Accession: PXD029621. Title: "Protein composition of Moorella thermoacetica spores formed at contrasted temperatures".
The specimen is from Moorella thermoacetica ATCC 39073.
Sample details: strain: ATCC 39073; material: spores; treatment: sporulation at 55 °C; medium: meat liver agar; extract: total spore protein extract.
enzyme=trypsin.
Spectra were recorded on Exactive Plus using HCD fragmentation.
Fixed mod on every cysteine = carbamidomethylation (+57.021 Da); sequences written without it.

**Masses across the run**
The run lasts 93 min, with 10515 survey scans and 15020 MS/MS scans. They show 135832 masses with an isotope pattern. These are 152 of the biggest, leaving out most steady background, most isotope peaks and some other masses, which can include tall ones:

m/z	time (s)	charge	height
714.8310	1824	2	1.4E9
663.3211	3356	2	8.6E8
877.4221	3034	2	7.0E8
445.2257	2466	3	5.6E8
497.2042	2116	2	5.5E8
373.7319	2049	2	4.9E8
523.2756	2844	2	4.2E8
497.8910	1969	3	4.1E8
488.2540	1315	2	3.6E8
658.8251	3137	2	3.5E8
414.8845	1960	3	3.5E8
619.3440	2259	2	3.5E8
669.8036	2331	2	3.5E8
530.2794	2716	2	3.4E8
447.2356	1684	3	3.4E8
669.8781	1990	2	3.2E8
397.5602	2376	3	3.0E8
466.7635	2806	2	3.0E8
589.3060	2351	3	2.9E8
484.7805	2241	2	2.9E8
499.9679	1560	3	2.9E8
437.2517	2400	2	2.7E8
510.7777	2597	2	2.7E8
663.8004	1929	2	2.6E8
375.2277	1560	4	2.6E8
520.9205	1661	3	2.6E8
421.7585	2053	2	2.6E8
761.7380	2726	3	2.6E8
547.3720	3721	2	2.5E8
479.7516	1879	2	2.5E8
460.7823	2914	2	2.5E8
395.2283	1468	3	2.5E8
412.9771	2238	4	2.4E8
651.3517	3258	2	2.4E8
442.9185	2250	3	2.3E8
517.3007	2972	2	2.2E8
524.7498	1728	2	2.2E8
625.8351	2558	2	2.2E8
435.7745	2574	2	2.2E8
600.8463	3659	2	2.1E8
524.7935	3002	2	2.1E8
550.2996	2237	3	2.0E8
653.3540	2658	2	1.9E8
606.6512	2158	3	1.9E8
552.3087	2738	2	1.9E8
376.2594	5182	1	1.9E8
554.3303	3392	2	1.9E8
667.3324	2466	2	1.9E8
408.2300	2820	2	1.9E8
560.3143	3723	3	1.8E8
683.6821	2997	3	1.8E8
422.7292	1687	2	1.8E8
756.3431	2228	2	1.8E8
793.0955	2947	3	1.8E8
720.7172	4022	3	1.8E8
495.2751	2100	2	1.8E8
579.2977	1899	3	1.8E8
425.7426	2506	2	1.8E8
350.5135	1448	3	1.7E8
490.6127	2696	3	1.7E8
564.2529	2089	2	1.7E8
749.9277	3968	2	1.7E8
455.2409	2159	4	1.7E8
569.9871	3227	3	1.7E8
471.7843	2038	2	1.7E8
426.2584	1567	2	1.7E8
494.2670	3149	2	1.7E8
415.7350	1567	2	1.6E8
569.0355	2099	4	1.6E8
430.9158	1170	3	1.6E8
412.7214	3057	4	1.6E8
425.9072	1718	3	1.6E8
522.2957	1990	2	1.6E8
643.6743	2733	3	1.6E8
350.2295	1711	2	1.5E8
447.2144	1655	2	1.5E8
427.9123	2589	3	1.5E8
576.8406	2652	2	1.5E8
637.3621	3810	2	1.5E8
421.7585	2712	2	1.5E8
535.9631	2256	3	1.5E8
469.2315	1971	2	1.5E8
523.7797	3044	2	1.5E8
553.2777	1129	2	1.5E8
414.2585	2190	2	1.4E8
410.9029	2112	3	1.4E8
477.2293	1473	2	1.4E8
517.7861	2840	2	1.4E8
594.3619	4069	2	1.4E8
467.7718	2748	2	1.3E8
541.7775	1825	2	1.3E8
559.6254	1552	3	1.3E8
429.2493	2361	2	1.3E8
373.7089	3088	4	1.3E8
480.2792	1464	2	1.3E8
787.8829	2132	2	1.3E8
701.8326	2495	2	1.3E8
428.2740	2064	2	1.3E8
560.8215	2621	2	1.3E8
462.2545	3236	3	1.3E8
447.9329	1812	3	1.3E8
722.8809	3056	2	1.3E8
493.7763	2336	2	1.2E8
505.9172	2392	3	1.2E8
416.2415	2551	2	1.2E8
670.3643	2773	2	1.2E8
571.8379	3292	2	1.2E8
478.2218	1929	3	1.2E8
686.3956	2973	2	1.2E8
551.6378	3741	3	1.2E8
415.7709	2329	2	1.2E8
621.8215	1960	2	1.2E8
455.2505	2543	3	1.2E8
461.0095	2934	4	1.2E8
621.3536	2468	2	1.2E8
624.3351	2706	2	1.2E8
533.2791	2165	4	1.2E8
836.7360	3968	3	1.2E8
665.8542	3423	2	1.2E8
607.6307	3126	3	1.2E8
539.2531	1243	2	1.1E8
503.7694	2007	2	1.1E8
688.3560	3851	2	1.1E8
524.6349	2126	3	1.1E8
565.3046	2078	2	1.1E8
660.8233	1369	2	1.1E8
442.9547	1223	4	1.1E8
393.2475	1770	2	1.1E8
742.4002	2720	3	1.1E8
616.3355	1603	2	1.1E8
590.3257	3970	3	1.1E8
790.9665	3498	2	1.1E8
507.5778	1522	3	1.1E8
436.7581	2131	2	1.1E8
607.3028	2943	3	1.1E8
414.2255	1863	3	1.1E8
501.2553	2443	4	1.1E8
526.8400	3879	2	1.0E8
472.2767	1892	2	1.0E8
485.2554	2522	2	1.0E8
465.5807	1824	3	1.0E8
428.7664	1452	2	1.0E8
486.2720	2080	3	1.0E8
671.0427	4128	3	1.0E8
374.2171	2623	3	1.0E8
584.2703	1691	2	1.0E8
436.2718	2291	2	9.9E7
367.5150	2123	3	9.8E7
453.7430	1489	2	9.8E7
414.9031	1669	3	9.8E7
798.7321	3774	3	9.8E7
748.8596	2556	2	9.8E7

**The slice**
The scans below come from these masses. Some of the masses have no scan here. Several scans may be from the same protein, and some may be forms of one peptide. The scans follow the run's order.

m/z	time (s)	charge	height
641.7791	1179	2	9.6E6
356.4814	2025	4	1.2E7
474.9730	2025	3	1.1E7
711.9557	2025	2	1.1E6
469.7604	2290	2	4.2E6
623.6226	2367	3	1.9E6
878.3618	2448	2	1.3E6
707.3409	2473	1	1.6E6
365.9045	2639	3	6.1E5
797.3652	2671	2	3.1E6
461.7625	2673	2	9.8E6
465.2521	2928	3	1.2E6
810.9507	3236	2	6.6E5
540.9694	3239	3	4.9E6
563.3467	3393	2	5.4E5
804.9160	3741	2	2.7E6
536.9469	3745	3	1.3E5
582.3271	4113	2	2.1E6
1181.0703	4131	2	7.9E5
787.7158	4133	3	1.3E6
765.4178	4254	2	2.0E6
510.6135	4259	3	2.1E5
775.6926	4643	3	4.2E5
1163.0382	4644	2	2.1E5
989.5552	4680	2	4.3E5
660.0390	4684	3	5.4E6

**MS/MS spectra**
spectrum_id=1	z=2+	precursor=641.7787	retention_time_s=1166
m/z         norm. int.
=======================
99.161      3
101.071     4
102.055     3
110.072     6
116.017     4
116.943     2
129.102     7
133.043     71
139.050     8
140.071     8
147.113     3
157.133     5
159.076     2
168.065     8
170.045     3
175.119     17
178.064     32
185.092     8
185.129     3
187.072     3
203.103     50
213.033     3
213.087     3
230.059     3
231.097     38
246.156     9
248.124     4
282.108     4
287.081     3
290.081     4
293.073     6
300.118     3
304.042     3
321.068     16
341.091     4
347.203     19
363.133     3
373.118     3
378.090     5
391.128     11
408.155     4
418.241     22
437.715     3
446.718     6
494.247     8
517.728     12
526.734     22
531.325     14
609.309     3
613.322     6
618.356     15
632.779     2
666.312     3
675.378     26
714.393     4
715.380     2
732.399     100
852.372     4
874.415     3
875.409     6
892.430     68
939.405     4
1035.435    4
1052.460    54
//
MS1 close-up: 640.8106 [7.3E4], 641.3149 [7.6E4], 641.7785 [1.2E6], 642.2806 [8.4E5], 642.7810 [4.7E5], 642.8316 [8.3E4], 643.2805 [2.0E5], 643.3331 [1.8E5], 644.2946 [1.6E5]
Annotated peaks: immonium E 102.055 | immonium C(cam) 133.043 | int. LA-CO 157.133 | y1 175.119 | int. LA 185.129 | a2 203.103 | b2-H2O 213.087 | b2 231.097 | y2 246.156 | int. EC 290.081 | int. CC-CO 293.073 | int. CC 321.068 | y3 347.203 | a3 363.133 | b3-H2O 373.118 | int. CCG 378.090 | b3 391.128 | y4 418.241 | y9-H2O++ 437.715 | y9++ 446.718 | y10-H2O++ 517.728 | y10++ 526.734 | y5 531.325 | y6 618.356 | precursor-H2O++ 632.779 | y7 675.378 | y8-H2O 714.393 | y8-NH3 715.380 | y8 732.399 | y9-H2O 874.415 | y9-NH3 875.409 | y9 892.430 | y10-NH3 1035.435 | y10 1052.460
First choice: TECCGGSLATAR, high
Source protein: Cysteine-rich domain-containing protein (Moth_0810, Q2RKB1)

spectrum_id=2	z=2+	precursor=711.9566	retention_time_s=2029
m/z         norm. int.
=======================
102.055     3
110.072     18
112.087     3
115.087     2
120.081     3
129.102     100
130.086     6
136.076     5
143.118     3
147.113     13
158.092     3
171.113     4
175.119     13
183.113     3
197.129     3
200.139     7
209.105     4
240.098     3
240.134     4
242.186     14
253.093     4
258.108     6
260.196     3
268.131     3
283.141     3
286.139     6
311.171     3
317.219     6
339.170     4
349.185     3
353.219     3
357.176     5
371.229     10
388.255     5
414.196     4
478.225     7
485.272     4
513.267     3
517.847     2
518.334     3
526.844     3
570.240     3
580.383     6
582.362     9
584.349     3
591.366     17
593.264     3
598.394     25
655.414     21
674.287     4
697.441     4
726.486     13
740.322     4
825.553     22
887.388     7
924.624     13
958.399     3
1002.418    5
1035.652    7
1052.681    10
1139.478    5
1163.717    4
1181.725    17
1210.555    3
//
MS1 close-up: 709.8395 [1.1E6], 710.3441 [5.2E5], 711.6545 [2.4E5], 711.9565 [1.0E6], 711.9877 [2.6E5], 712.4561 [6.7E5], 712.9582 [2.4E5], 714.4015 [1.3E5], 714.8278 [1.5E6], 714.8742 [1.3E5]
Annotated peaks: immonium E 102.055 | y1-H2O 129.102 | y1-NH3 130.086 | int. GL-CO 143.118 | y1 147.113 | int. GL 171.113 | int. EQ-H2O 240.098 | b2 242.186 | int. EQ 258.108 | y2 260.196 | y3 317.219 | b3-H2O 353.219 | int. EQV 357.176 | b3 371.229 | y4 388.255 | int. KEQV 485.272 | b9++ 518.334 | y10++ 526.844 | b11++ 582.362 | y11++ 591.366 | y6 598.394 | y12++ 655.414 | y7 726.486 | y8 825.553 | y9 924.624 | b9 1035.652 | y10 1052.681 | b11 1163.717 | y11 1181.725
First choice: IKEQVVKPLAGLK, high
Source protein: Cysteine-rich domain-containing protein (Moth_0810, Q2RKB1)
Probably mixed in: AKENNIDHAHDFFDESSR (3+), giving y1 175.119 | b2 200.139 | y3 349.185 | y4 478.225 | y6 740.322 | y7 887.388 | y8 1002.418 | y9 1139.478

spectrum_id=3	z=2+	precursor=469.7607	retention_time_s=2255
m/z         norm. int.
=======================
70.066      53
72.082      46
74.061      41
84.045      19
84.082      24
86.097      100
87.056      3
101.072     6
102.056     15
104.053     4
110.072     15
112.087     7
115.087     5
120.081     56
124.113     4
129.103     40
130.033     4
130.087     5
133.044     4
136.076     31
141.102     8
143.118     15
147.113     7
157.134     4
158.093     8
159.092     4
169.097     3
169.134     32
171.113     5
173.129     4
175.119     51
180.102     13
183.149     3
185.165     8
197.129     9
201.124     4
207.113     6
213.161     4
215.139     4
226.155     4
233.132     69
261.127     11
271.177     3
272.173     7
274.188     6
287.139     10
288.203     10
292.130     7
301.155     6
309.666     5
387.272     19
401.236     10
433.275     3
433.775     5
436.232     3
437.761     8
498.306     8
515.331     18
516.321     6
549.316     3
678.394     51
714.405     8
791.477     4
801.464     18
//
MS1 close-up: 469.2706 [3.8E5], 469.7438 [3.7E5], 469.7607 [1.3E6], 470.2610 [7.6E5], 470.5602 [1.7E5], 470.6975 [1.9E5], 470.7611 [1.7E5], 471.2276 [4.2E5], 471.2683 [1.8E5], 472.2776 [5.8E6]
Annotated peaks: immonium V 72.082 | immonium Q-NH3 84.045 | immonium L/I 86.097 | immonium Q 101.072 | immonium M 104.053 | immonium R-NH3 112.087 | immonium Y 136.076 | y1-NH3 158.093 | y1 175.119 | int. VL-CO 185.165 | b2-CH4SO 197.129 | int. VL 213.161 | a2 233.132 | b2 261.127 | y2-NH3 271.177 | y2 288.203 | int. YQ 292.130 | y3 387.272 | precursor-CH4SO++ 437.761 | y4-NH3 498.306 | y4 515.331 | y5 678.394 | y6 791.477
First choice: M(ox)IYQVLR, high
Source protein: Cysteine-rich domain-containing protein (Moth_0810, Q2RKB1)

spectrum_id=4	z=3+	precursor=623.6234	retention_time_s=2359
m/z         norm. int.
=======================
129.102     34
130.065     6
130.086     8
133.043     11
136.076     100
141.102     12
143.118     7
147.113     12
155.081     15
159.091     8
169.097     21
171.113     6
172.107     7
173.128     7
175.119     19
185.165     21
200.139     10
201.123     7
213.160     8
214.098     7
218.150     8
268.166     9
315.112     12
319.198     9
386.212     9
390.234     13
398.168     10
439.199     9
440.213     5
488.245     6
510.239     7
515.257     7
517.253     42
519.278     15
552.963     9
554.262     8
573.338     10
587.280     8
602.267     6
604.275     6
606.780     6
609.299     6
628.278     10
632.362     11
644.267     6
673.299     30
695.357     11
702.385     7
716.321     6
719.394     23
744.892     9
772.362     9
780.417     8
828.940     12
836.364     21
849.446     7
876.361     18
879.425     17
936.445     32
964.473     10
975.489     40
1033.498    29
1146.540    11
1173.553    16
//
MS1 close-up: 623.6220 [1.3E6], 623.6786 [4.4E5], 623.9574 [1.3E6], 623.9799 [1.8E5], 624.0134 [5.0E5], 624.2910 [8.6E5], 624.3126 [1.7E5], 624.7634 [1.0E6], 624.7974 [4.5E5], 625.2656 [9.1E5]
Annotated peaks: y1-H2O 129.102 | y1-NH3 130.086 | immonium C(cam) 133.043 | immonium Y 136.076 | y1 147.113 | int. PG 155.081 | y2-H2O 200.139 | y2-NH3 201.123 | y2 218.150 | int. PGC 315.112 | y3 319.198 | y4 390.234 | int. YAY 398.168 | b3 439.199 | y8++ 440.213 | b4 510.239 | y10++ 517.253 | y5 519.278 | b5-CH4SO 609.299 | y6 632.362 | int. PGCSLE 644.267 | b5 673.299 | y7 719.394 | b6-CH4SO 772.362 | b6 836.364 | y8 879.425 | y9 936.445 | y10 1033.498
First choice: M(ox)KYAYYPGCSLEATAK, high
Source protein: Cysteine-rich domain-containing protein (Moth_0810, Q2RKB1)

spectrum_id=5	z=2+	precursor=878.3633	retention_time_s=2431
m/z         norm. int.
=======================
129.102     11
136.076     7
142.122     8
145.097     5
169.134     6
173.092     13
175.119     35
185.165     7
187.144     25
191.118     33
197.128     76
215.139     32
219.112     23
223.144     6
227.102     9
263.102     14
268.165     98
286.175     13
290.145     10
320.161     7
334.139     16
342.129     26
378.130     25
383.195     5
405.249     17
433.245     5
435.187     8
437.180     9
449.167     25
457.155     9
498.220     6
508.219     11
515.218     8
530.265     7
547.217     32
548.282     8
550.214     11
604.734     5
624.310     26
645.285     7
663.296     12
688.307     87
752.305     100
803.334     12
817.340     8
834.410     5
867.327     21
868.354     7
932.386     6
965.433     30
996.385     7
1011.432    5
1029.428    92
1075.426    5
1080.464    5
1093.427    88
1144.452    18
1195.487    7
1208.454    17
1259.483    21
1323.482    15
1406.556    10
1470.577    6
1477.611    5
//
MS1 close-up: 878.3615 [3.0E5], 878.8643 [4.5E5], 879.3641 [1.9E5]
Annotated peaks: int. TA-CO 145.097 | int. TA 173.092 | y1 175.119 | a2 187.144 | int. AF-CO 191.118 | b2-H2O 197.128 | b2 215.139 | int. AF 219.112 | int. PE 227.102 | int. FD 263.102 | b3-H2O 268.165 | b3 286.175 | y2 290.145 | int. TAF 320.161 | int. AFD 334.139 | int. DPE 342.129 | int. FDD 378.130 | a4 405.249 | b4 433.245 | int. TAFD 435.187 | y3 437.180 | int. AFDD 449.167 | int. DDPE 457.155 | y4 508.219 | y9-CH4SO++ 515.218 | b5-H2O 530.265 | y9++ 547.217 | y10++ 604.734 | b6-H2O 645.285 | b6 663.296 | y6-CH4SO 688.307 | y6 752.305 | y7-CH4SO 803.334 | y7 867.327 | y8 996.385 | y9-CH4SO 1029.428 | y9-H2O 1075.426 | y9 1093.427 | y10-CH4SO 1144.452 | y10 1208.454 | y11-CH4SO 1259.483 | y11 1323.482 | y12-CH4SO 1406.556
First choice: LTAFDDPEDPM(ox)AM(ox)DR, high
Source protein: Cysteine-rich domain-containing protein (Moth_0810, Q2RKB1)

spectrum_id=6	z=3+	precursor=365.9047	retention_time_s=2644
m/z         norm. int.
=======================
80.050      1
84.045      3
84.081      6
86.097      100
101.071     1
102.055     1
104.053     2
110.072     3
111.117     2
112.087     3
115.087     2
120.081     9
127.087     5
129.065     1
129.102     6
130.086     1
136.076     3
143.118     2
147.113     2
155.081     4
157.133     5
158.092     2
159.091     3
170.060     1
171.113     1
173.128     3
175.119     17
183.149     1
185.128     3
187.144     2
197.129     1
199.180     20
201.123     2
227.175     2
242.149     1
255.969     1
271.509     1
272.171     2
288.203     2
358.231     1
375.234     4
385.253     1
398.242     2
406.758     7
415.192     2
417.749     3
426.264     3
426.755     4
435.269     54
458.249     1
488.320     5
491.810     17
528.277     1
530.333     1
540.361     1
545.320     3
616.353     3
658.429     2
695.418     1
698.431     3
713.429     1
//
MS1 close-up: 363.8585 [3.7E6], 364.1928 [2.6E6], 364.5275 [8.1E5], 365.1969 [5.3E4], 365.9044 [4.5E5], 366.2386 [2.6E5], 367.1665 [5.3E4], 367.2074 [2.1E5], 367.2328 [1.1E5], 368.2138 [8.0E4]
Annotated peaks: immonium L/I 86.097 | immonium R-NH3 112.087 | int. GP-CO 127.087 | int. IG-CO 143.118 | int. GP 155.081 | y1-NH3 158.092 | int. IG 171.113 | y1 175.119 | a2 199.180 | b2 227.175 | y7+++ 271.509 | y6++ 358.231 | y7-NH3++ 398.242 | y7++ 406.758 | y8-H2O++ 426.264 | y8-NH3++ 426.755 | y8++ 435.269 | y9++ 491.810 | y4-NH3 540.361 | y5 658.429 | y6-NH3 698.431
First choice: IIGPGTLLRR, high
Source protein: Replication-associated recombination protein A (Moth_1656, Q2RHY1)

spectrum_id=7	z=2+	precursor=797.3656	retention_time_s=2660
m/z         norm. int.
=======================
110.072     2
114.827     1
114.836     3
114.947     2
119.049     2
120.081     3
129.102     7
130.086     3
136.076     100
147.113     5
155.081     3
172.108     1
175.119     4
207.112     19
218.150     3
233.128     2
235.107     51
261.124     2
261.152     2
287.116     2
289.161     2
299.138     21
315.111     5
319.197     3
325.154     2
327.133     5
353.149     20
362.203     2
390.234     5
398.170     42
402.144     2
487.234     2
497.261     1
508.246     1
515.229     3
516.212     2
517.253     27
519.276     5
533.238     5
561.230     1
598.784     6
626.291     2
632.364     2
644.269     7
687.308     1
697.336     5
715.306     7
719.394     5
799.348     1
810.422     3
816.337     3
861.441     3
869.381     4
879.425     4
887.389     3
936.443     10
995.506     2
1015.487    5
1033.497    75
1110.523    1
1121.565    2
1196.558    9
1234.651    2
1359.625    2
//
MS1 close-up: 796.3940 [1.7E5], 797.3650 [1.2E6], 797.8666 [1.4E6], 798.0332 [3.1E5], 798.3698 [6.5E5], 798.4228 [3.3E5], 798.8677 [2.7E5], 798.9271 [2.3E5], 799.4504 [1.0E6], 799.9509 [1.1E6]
Relative to scan 4, this peptide measures about 275.13 Da lighter. Shared peaks include scan 4's y4, y5, y6, y7, y8, y9, y10 and y10++. Shifted by that mass: that scan's b4 to 235.107 (b2 here), b5 to 398.170 (b3 here), b6 to 561.230 (b4 here).
Annotated peaks: y1-H2O 129.102 | y1-NH3 130.086 | immonium Y 136.076 | y1 147.113 | int. PG 155.081 | a2 207.112 | y2 218.150 | int. YP-CO 233.128 | b2 235.107 | int. YP 261.124 | int. YY-CO 299.138 | int. PGC 315.111 | y3 319.197 | int. YY 327.133 | y4 390.234 | b3 398.170 | int. PGCS 402.144 | y10-H2O++ 508.246 | int. PGCSL 515.229 | y10++ 517.253 | y5 519.276 | a4 533.238 | b4 561.230 | y11++ 598.784 | y6 632.364 | int. PGCSLE 644.269 | b6 715.306 | y7 719.394 | y8 879.425 | y9 936.443 | y10-H2O 1015.487 | y10 1033.497 | y11 1196.558 | y12 1359.625
First choice: YAYYPGCSLEATAK, high
Source protein: Cysteine-rich domain-containing protein (Moth_0810, Q2RKB1)
Probably mixed in: QENRPAGM(ox)AYFDNALAEAHGGR (3+), giving y1 175.119 | y3 289.161 | y7 697.336 | y8 810.422 | y10 995.506 | y11 1110.523

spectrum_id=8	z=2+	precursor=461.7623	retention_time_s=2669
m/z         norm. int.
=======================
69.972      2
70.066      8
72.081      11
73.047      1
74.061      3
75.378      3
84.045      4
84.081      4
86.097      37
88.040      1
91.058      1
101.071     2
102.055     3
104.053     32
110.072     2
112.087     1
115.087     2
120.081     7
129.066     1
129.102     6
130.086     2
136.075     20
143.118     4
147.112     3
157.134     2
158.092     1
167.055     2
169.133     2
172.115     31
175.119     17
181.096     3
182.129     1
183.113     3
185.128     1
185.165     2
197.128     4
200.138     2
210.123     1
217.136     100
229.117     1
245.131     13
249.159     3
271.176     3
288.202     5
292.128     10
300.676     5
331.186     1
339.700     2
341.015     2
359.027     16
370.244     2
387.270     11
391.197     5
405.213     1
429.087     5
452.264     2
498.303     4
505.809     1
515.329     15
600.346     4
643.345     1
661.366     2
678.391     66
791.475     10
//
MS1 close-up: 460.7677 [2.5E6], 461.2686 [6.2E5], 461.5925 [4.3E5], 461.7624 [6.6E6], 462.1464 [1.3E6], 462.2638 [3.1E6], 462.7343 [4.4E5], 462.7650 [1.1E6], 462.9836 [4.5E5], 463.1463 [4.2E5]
Against scan 3, this peptide measures about 16.00 Da lighter. Shared peaks include scan 3's y1, y2, y3, y4, y5 and y6. Moved by the same mass: that scan's b2 to 245.131.
Annotated peaks: immonium V 72.081 | immonium Q-NH3 84.045 | immonium L/I 86.097 | immonium Q 101.071 | immonium M 104.053 | immonium R-NH3 112.087 | immonium Y 136.075 | y1-NH3 158.092 | y1 175.119 | a2 217.136 | b2 245.131 | y2-NH3 271.176 | y2 288.202 | int. YQ 292.128 | y5-NH3++ 331.186 | y5++ 339.700 | y3-NH3 370.244 | y3 387.270 | int. YQV 391.197 | int. IYQ 405.213 | y4-NH3 498.303 | y4 515.329 | y5-NH3 661.366 | y5 678.391 | y6 791.475
First choice: MIYQVLR, high
Source protein: Cysteine-rich domain-containing protein (Moth_0810, Q2RKB1)

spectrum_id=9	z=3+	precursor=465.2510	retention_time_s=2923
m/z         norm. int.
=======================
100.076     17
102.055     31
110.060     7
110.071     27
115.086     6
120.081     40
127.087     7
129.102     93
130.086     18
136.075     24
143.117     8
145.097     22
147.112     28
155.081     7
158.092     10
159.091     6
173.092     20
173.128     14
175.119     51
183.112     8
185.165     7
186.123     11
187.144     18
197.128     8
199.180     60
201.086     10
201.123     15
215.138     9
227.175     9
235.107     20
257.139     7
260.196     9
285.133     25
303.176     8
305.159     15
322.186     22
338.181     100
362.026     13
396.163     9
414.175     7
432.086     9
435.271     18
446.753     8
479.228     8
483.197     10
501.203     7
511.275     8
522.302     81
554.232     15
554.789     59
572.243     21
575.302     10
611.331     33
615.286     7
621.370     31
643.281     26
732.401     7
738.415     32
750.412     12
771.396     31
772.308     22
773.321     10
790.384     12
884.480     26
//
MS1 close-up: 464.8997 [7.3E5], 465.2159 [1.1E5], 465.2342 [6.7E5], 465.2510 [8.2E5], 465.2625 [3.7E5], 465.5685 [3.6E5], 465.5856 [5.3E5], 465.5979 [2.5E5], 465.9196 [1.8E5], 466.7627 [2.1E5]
Annotated peaks: immonium E 102.055 | immonium Y 136.075 | a2 145.097 | b2-H2O 155.081 | y1-NH3 158.092 | b2 173.092 | y1 175.119 | y4++ 305.159 | y2 338.181 | y7++ 446.753 | y8++ 511.275 | y9++ 554.789 | y10++ 611.331
First choice: ATISEIIGRDYR, high
Source protein: Cysteine-rich domain-containing protein (Moth_0810, Q2RKB1)
Probably mixed in: HFESAAEVSLFR (3+), giving b2 285.133 | y2 322.186 | b3 414.175 | y3 435.271 | y4 522.302 | b5 572.243 | y5 621.370 | b6 643.281 | y6 750.412

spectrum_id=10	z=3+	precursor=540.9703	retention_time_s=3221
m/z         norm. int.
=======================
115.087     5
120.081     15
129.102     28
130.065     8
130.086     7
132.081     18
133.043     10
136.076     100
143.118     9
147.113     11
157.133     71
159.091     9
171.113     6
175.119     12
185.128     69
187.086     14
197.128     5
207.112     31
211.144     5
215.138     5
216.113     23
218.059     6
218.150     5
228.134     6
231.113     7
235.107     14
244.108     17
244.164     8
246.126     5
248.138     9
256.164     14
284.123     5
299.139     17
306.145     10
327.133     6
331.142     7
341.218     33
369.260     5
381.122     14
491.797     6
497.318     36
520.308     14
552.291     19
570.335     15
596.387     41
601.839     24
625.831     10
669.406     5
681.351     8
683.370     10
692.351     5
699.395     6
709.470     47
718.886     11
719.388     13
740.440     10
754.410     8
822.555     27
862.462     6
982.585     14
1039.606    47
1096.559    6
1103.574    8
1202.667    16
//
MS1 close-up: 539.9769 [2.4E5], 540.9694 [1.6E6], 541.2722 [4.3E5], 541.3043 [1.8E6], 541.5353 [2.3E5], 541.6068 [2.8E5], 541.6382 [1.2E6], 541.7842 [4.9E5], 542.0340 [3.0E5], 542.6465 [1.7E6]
Annotated peaks: y1-H2O 129.102 | y1-NH3 130.086 | immonium C(cam) 133.043 | immonium Y 136.076 | y1 147.113 | a2 157.133 | y3++ 171.113 | b2 185.128 | int. AY-CO 207.112 | int. GC 218.059 | int. AY 235.107 | y2 244.164 | b3 256.164 | int. YY-CO 299.139 | int. AAY 306.145 | int. YY 327.133 | int. GCL 331.142 | y3 341.218 | int. LVR 369.260 | int. YGC 381.122 | y8++ 491.797 | y4 497.318 | y9++ 520.308 | y5 596.387 | y10++ 601.839 | y11++ 683.370 | y6 709.470 | y12++ 718.886 | y12++ isotope 719.388 | y13++ 754.410 | y7 822.555 | y8 982.585 | y9 1039.606 | y10 1202.667
First choice: LAAYYGCLLVRPPK, high
Source protein: Cysteine-rich domain-containing protein (Moth_0810, Q2RKB1)

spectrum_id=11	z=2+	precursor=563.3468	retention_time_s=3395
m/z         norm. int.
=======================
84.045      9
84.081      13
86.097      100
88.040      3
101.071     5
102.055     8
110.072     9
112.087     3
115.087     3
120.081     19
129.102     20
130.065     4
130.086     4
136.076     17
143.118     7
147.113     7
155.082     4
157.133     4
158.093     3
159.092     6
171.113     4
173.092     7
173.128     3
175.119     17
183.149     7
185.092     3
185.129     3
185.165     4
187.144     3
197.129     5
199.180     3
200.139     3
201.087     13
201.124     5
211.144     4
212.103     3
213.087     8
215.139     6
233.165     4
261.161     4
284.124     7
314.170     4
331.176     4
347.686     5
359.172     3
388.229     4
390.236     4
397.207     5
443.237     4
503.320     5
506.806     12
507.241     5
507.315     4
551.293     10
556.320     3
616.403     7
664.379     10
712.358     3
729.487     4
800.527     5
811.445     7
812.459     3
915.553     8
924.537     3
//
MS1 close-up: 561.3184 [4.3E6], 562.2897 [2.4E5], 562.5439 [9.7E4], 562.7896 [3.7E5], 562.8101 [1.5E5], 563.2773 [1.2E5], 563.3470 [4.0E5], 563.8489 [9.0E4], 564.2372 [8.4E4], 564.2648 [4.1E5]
Annotated peaks: immonium K-NH3 84.081 | immonium L/I 86.097 | immonium D 88.040 | y1-H2O 129.102 | y1-NH3 130.086 | y1 147.113 | a2 183.149 | y2-H2O 200.139 | y2-NH3 201.124 | b2 211.144 | int. PDA 284.124 | y4 390.236 | b4 397.207 | y5 503.320 | y10++ 506.806 | y6 616.403 | y7 729.487 | y8 800.527 | y9 915.553
First choice: LPDALIIATAK, high
Source protein: PilT protein-like protein (Moth_0252, Q2RLV2)

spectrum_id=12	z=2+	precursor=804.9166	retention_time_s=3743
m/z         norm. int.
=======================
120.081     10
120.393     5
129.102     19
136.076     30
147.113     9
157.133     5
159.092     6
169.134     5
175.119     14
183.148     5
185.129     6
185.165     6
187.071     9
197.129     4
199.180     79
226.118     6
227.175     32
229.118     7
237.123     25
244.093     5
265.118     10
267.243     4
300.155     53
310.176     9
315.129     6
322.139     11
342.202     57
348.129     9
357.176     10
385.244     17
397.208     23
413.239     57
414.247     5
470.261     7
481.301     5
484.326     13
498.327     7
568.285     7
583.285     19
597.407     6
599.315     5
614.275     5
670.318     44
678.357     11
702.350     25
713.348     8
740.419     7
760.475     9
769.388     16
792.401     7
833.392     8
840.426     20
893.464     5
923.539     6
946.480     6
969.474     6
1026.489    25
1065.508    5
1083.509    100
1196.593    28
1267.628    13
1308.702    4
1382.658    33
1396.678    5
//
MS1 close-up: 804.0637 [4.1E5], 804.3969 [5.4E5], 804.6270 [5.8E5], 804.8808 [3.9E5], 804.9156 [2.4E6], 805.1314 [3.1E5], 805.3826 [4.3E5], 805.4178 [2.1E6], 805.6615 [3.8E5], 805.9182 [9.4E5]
Annotated peaks: y1-H2O 129.102 | immonium Y 136.076 | y1 147.113 | int. AL-CO 157.133 | immonium W 159.092 | int. AL 185.129 | int. DA 187.071 | a2 199.180 | b2 227.175 | int. ID 229.118 | int. GGE 244.093 | int. IDA 300.155 | y2 310.176 | int. GGEA 315.129 | b3 342.202 | int. DALG 357.176 | a4 385.244 | y3 397.208 | b4 413.239 | y4 583.285 | y5 670.318 | y6 769.388 | y7 840.426 | y8 969.474 | y9 1026.489 | y10-H2O 1065.508 | y10 1083.509 | y11 1196.593 | y12 1267.628 | y13 1382.658
First choice: LIDALGGEAVSWSYK, high
Source protein: Cysteine-rich domain-containing protein (Moth_0810, Q2RKB1)

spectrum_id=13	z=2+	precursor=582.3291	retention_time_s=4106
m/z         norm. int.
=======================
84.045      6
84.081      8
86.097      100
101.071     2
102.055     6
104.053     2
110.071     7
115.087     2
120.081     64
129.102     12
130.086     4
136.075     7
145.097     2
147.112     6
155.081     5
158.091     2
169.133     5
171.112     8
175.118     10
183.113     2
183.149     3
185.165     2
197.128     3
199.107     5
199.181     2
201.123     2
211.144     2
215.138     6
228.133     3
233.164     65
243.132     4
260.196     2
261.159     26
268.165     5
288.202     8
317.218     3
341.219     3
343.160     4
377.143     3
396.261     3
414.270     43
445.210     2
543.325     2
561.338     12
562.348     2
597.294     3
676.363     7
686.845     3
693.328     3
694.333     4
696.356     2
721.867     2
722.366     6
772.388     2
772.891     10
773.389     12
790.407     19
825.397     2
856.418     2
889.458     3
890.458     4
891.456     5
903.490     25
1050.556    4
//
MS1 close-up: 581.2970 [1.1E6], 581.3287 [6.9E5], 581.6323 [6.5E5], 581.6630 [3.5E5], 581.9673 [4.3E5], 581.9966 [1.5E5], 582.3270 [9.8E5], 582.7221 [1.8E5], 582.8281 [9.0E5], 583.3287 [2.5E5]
Annotated peaks: immonium K-NH3 84.081 | immonium L/I 86.097 | immonium F 120.081 | y1-H2O 129.102 | y1-NH3 130.086 | y1 147.112 | int. PG 155.081 | int. GL 171.112 | int. LN 228.133 | a2 233.164 | y2 260.196 | b2 261.159 | int. PGL 268.165 | y3 317.218 | int. LND 343.160 | int. NDF 377.143 | y4-H2O 396.261 | y4 414.270 | y5 561.338 | y6 676.363 | y7 790.407 | y8 903.490 | y9 1050.556
First choice: LFLNDFPGLK, high
Source protein: PilT protein-like protein (Moth_0252, Q2RLV2)

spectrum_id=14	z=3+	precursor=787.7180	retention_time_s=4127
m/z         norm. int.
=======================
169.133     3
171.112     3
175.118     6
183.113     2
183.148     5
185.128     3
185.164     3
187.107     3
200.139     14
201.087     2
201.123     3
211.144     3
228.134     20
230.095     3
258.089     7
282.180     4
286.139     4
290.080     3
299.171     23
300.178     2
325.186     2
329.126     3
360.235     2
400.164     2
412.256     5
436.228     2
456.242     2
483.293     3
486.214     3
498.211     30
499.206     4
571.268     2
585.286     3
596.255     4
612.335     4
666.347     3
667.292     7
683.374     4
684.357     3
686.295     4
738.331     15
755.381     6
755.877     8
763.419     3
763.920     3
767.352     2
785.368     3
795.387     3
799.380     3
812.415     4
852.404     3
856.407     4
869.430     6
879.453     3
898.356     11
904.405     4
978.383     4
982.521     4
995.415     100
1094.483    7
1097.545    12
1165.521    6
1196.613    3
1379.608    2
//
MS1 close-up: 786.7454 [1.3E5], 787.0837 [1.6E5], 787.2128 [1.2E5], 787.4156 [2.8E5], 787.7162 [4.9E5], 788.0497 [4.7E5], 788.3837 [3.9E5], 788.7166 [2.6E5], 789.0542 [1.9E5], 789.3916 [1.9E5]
Annotated peaks: int. GL 171.112 | y1 175.118 | int. LA 185.128 | a2 200.139 | int. AE 201.087 | b2 228.134 | int. PC-CO 230.095 | int. PC 258.089 | int. GLD 286.139 | b3 299.171 | int. PCA 329.126 | int. PCAA 400.164 | b4 412.256 | y3 436.228 | b5 483.293 | y8++ 498.211 | y4 596.255 | b6 612.335 | b7-NH3 666.347 | y5 667.292 | b7 683.374 | y6 738.331 | b8-NH3 795.387 | b8 812.415 | b9-NH3 852.404 | b9 869.430 | y7 898.356 | y8-NH3 978.383 | b10 982.521 | y8 995.415 | y9 1094.483 | b11 1097.545 | y10 1165.521 | b12 1196.613 | y12 1379.608
First choice: NLAIAEAEGLDVAVPCAACFNR, high
Source protein: Cysteine-rich domain-containing protein (Moth_0810, Q2RKB1)

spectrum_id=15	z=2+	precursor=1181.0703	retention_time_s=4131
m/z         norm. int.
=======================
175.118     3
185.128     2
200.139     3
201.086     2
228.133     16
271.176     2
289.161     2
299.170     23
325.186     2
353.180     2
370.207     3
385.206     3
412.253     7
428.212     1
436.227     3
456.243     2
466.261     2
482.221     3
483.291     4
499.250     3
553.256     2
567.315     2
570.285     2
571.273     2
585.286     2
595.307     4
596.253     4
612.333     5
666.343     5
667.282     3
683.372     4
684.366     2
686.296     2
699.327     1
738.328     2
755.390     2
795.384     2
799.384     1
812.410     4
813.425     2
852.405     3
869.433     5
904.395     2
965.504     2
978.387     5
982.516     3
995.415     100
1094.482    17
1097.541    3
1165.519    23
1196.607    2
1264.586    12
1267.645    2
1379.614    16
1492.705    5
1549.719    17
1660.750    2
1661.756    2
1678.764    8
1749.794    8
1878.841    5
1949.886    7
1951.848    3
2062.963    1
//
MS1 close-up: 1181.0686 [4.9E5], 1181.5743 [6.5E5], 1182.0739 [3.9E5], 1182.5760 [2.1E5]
The same neutral mass as scan 14, at another charge and at about the same time. The peaks in common include that scan's y1, y3, y4, y6, y8, y9, y10 and y12.
Annotated peaks: y1 175.118 | int. LA 185.128 | a2 200.139 | int. AE 201.086 | b2 228.133 | a3 271.176 | y2 289.161 | b3 299.170 | int. AIAE 385.206 | b4 412.253 | y3 436.227 | b5-NH3 466.261 | b5 483.291 | b6-NH3 595.307 | y4 596.253 | b6 612.333 | b7-NH3 666.343 | b7 683.372 | y6 738.328 | b8-NH3 795.384 | b8 812.410 | b9-NH3 852.405 | b9 869.433 | y8-NH3 978.387 | b10 982.516 | y8 995.415 | y9 1094.482 | b11 1097.541 | y10 1165.519 | b12 1196.607 | y11 1264.586 | b13 1267.645 | y12 1379.614 | y13 1492.705 | y14 1549.719 | y15-H2O 1660.750 | y15-H2O isotope 1661.756 | y15 1678.764 | y16 1749.794 | y17 1878.841 | y18 1949.886 | y19 2062.963
First choice: NLAIAEAEGLDVAVPCAACFNR, high
Source protein: Cysteine-rich domain-containing protein (Moth_0810, Q2RKB1)

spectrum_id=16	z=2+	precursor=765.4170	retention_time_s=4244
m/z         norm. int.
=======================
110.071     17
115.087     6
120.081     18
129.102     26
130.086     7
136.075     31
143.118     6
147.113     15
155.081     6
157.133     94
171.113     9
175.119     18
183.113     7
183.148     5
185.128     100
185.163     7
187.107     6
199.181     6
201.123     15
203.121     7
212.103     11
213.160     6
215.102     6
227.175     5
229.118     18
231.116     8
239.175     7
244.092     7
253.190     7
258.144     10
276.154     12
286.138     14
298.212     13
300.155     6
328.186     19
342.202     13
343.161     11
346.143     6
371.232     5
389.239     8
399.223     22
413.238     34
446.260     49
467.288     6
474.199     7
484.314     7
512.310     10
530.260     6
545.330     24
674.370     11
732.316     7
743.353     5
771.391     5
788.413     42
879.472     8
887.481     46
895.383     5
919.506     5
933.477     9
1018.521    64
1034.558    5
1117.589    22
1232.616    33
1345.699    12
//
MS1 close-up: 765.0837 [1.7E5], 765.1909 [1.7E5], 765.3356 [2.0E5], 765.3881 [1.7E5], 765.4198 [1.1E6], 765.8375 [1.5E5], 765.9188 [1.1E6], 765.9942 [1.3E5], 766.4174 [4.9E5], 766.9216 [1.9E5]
Annotated peaks: y1-H2O 129.102 | y1-NH3 130.086 | int. GL-CO 143.118 | y1 147.113 | a2 157.133 | int. GL 171.113 | b2 185.128 | int. DV-CO 187.107 | int. LL-CO 199.181 | int. LD-CO 201.123 | int. VM-CO 203.121 | int. DV 215.102 | int. LL 227.175 | int. LD 229.118 | int. VM 231.116 | int. NE 244.092 | y2-H2O 258.144 | y2 276.154 | int. EVG 286.138 | b3 298.212 | int. GLE 300.155 | int. LDV 328.186 | int. LLD 342.202 | int. VNE 343.161 | int. DVM 346.143 | y3-H2O 371.232 | y3 389.239 | int. EVGL 399.223 | b4 413.238 | y4 446.260 | int. MVNE 474.199 | a5 484.314 | b5 512.310 | y5 545.330 | y6 674.370 | y7-NH3 771.391 | y7 788.413 | y8 887.481 | y9 1018.521 | y10 1117.589 | y11 1232.616 | y12 1345.699
First choice: ALLDVMVNEVGLEK, high
Source protein: Cysteine-rich domain-containing protein (Moth_0810, Q2RKB1)

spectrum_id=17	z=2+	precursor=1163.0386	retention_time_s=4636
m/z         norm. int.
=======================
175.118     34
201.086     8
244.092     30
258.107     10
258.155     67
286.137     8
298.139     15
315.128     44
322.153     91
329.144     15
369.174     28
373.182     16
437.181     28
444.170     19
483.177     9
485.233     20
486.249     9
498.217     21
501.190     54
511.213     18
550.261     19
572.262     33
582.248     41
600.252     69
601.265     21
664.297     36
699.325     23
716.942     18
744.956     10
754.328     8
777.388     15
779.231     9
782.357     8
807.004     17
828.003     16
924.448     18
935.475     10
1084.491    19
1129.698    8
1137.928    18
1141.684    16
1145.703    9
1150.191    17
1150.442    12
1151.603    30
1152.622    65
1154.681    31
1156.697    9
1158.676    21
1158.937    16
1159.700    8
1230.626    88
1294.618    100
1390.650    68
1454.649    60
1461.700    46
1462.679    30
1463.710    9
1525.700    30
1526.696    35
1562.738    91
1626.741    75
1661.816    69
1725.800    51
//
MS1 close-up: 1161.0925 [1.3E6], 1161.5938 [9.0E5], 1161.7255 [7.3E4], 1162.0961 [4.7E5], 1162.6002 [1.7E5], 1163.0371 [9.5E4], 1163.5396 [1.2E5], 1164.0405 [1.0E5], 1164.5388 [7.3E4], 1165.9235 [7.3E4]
Annotated peaks: y1 175.118 | int. AE 201.086 | b3 244.092 | int. GAE 258.107 | y2-CH4SO 258.155 | int. EGV 286.137 | b4 315.128 | y2 322.153 | int. AGAE 329.144 | y3-CH4SO 373.182 | y3 437.181 | b5 444.170 | b6-H2O 483.177 | b6 501.190 | y4 550.261 | a7 572.262 | b7-H2O 582.248 | b7 600.252 | y5 664.297 | b8 699.325 | y6 777.388 | b9-H2O 782.357 | y7 924.448 | y8 1084.491 | y10-CH4SO 1230.626 | y10 1294.618 | y11-CH4SO 1390.650 | y11 1454.649 | y12 1525.700 | y12 isotope 1526.696 | y13-CH4SO 1562.738 | y13 1626.741 | y14 1725.800
First choice: DAGAEGVVTACPLCFLNLDM(ox)R, high
Source protein: Cysteine-rich domain-containing protein (Moth_0810, Q2RKB1)

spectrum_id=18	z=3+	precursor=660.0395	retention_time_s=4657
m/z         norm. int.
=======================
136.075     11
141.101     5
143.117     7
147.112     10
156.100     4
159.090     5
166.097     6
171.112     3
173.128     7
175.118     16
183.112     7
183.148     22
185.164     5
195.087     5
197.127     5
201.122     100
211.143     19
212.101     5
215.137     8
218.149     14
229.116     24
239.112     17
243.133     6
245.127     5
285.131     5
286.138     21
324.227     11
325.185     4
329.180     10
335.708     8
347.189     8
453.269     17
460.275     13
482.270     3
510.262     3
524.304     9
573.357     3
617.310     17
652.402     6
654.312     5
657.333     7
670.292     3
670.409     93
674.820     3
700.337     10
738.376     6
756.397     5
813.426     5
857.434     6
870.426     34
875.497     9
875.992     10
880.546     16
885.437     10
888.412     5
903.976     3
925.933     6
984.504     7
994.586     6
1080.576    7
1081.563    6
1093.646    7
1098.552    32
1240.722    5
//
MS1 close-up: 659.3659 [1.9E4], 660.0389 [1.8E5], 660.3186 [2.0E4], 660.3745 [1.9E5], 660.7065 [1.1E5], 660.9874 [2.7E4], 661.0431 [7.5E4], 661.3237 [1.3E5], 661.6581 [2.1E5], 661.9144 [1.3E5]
Annotated peaks: int. LG-CO 143.117 | y1 147.112 | int. LG 171.112 | int. PL-CO 183.148 | int. LT-H2O 197.127 | a2 201.122 | int. PL 211.143 | int. NP 212.101 | int. LT 215.137 | y2 218.149 | b2 229.116 | int. TH 239.112 | int. LE 243.133 | int. HF 285.131 | b3 286.138 | int. LPL 324.227 | int. NPL 325.185 | y3-H2O 329.180 | y6++ 335.708 | y3 347.189 | int. PLLE 453.269 | y4 460.275 | int. PLLEA 524.304 | y5 573.357 | y6-H2O 652.402 | y6 670.409 | b7 738.376 | y16++ 875.497 | y16++ isotope 875.992 | y8 880.546 | b8 885.437 | b9 984.504 | y9 994.586 | y10 1093.646 | b10 1098.552 | y11 1240.722
First choice: DLGLTTHFVNPLPLLEAK, high
Source protein: Cysteine-rich domain-containing protein (Moth_0810, Q2RKB1)

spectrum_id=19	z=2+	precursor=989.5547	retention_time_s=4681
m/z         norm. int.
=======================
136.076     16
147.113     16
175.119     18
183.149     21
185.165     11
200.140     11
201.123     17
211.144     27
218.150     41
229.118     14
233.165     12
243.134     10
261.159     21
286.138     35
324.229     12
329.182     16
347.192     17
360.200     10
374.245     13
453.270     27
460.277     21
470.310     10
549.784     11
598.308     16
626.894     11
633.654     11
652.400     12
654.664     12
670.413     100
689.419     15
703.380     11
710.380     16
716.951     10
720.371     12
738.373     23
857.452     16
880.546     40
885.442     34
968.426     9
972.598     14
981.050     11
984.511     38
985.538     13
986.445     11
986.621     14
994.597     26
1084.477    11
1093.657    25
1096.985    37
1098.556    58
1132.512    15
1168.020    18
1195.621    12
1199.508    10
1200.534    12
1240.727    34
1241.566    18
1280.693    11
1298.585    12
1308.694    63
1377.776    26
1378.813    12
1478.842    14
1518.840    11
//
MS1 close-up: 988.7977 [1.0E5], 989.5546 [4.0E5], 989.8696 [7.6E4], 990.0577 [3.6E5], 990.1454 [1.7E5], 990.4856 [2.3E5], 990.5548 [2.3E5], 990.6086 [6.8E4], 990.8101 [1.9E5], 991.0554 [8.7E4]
The same neutral mass as scan 18, at another charge and at about the same time. Shared peaks include that scan's y2, y3, y4, y6, y8, y9, y10 and y11.
Annotated peaks: y1 147.113 | int. PL-CO 183.149 | y2-H2O 200.140 | a2 201.123 | int. PL 211.144 | y2 218.150 | b2 229.118 | int. LE 243.134 | b3 286.138 | int. LPL 324.229 | y3-H2O 329.182 | y3 347.192 | int. PLLE 453.270 | y4 460.277 | b10++ 549.784 | b11++ 598.308 | y6-H2O 652.400 | y6 670.413 | b13++ 703.380 | a7 710.380 | b7-H2O 720.371 | b7 738.373 | a8 857.452 | y8 880.546 | b8 885.442 | precursor-NH3++ 981.050 | b9 984.511 | y9 994.597 | y10 1093.657 | b10 1098.556 | b11 1195.621 | y11 1240.727 | a12 1280.693 | b12 1308.694 | y12 1377.776 | y13 1478.842 | b14 1518.840
First choice: DLGLTTHFVNPLPLLEAK, high
Source protein: Cysteine-rich domain-containing protein (Moth_0810, Q2RKB1)

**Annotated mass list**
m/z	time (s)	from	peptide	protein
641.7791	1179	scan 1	TECCGGSLATAR	Cysteine-rich domain-containing protein (Q2RKB1)
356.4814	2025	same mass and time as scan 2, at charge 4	IKEQVVKPLAGLK	Cysteine-rich domain-containing protein (Q2RKB1)
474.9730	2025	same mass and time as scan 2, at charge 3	IKEQVVKPLAGLK	Cysteine-rich domain-containing protein (Q2RKB1)
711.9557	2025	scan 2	IKEQVVKPLAGLK	Cysteine-rich domain-containing protein (Q2RKB1)
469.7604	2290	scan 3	M(ox)IYQVLR	Cysteine-rich domain-containing protein (Q2RKB1)
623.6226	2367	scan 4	M(ox)KYAYYPGCSLEATAK	Cysteine-rich domain-containing protein (Q2RKB1)
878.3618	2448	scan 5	LTAFDDPEDPM(ox)AM(ox)DR	Cysteine-rich domain-containing protein (Q2RKB1)
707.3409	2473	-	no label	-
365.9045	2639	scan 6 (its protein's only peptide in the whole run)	IIGPGTLLRR	Replication-associated recombination protein A (Q2RHY1) (rests on one peptide)
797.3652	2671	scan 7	YAYYPGCSLEATAK	Cysteine-rich domain-containing protein (Q2RKB1)
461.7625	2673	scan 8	MIYQVLR	Cysteine-rich domain-containing protein (Q2RKB1)
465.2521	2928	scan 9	ATISEIIGRDYR	Cysteine-rich domain-containing protein (Q2RKB1)
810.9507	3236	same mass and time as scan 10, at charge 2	LAAYYGCLLVRPPK	Cysteine-rich domain-containing protein (Q2RKB1)
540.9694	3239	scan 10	LAAYYGCLLVRPPK	Cysteine-rich domain-containing protein (Q2RKB1)
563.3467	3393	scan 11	LPDALIIATAK	PilT protein-like protein (Q2RLV2)
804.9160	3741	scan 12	LIDALGGEAVSWSYK	Cysteine-rich domain-containing protein (Q2RKB1)
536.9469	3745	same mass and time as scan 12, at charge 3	LIDALGGEAVSWSYK	Cysteine-rich domain-containing protein (Q2RKB1)
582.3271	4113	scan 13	LFLNDFPGLK	PilT protein-like protein (Q2RLV2)
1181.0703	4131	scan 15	NLAIAEAEGLDVAVPCAACFNR	Cysteine-rich domain-containing protein (Q2RKB1)
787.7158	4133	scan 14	NLAIAEAEGLDVAVPCAACFNR	Cysteine-rich domain-containing protein (Q2RKB1)
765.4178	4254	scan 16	ALLDVMVNEVGLEK	Cysteine-rich domain-containing protein (Q2RKB1)
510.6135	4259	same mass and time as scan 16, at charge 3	ALLDVMVNEVGLEK	Cysteine-rich domain-containing protein (Q2RKB1)
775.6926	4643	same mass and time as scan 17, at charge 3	DAGAEGVVTACPLCFLNLDM(ox)R	Cysteine-rich domain-containing protein (Q2RKB1)
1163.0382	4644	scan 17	DAGAEGVVTACPLCFLNLDM(ox)R	Cysteine-rich domain-containing protein (Q2RKB1)
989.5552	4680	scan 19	DLGLTTHFVNPLPLLEAK	Cysteine-rich domain-containing protein (Q2RKB1)
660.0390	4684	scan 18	DLGLTTHFVNPLPLLEAK	Cysteine-rich domain-containing protein (Q2RKB1)

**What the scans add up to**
- Scans 1, 2, 3, 4, 5, 7, 8, 9, 10, 12, 14, 15, 16, 17, 18 and 19: 13 peptides of Cysteine-rich domain-containing protein (Moth_0810, Q2RKB1). These scans cover residues 1-16, 62-83, 99-110, 117-199, 206-212, 216-236 and 269-286 of its 299 residues.
- Scans 11 and 13: 2 peptides of PilT protein-like protein (Moth_0252, Q2RLV2). These scans cover residues 79-88 and 111-121 of its 155 residues.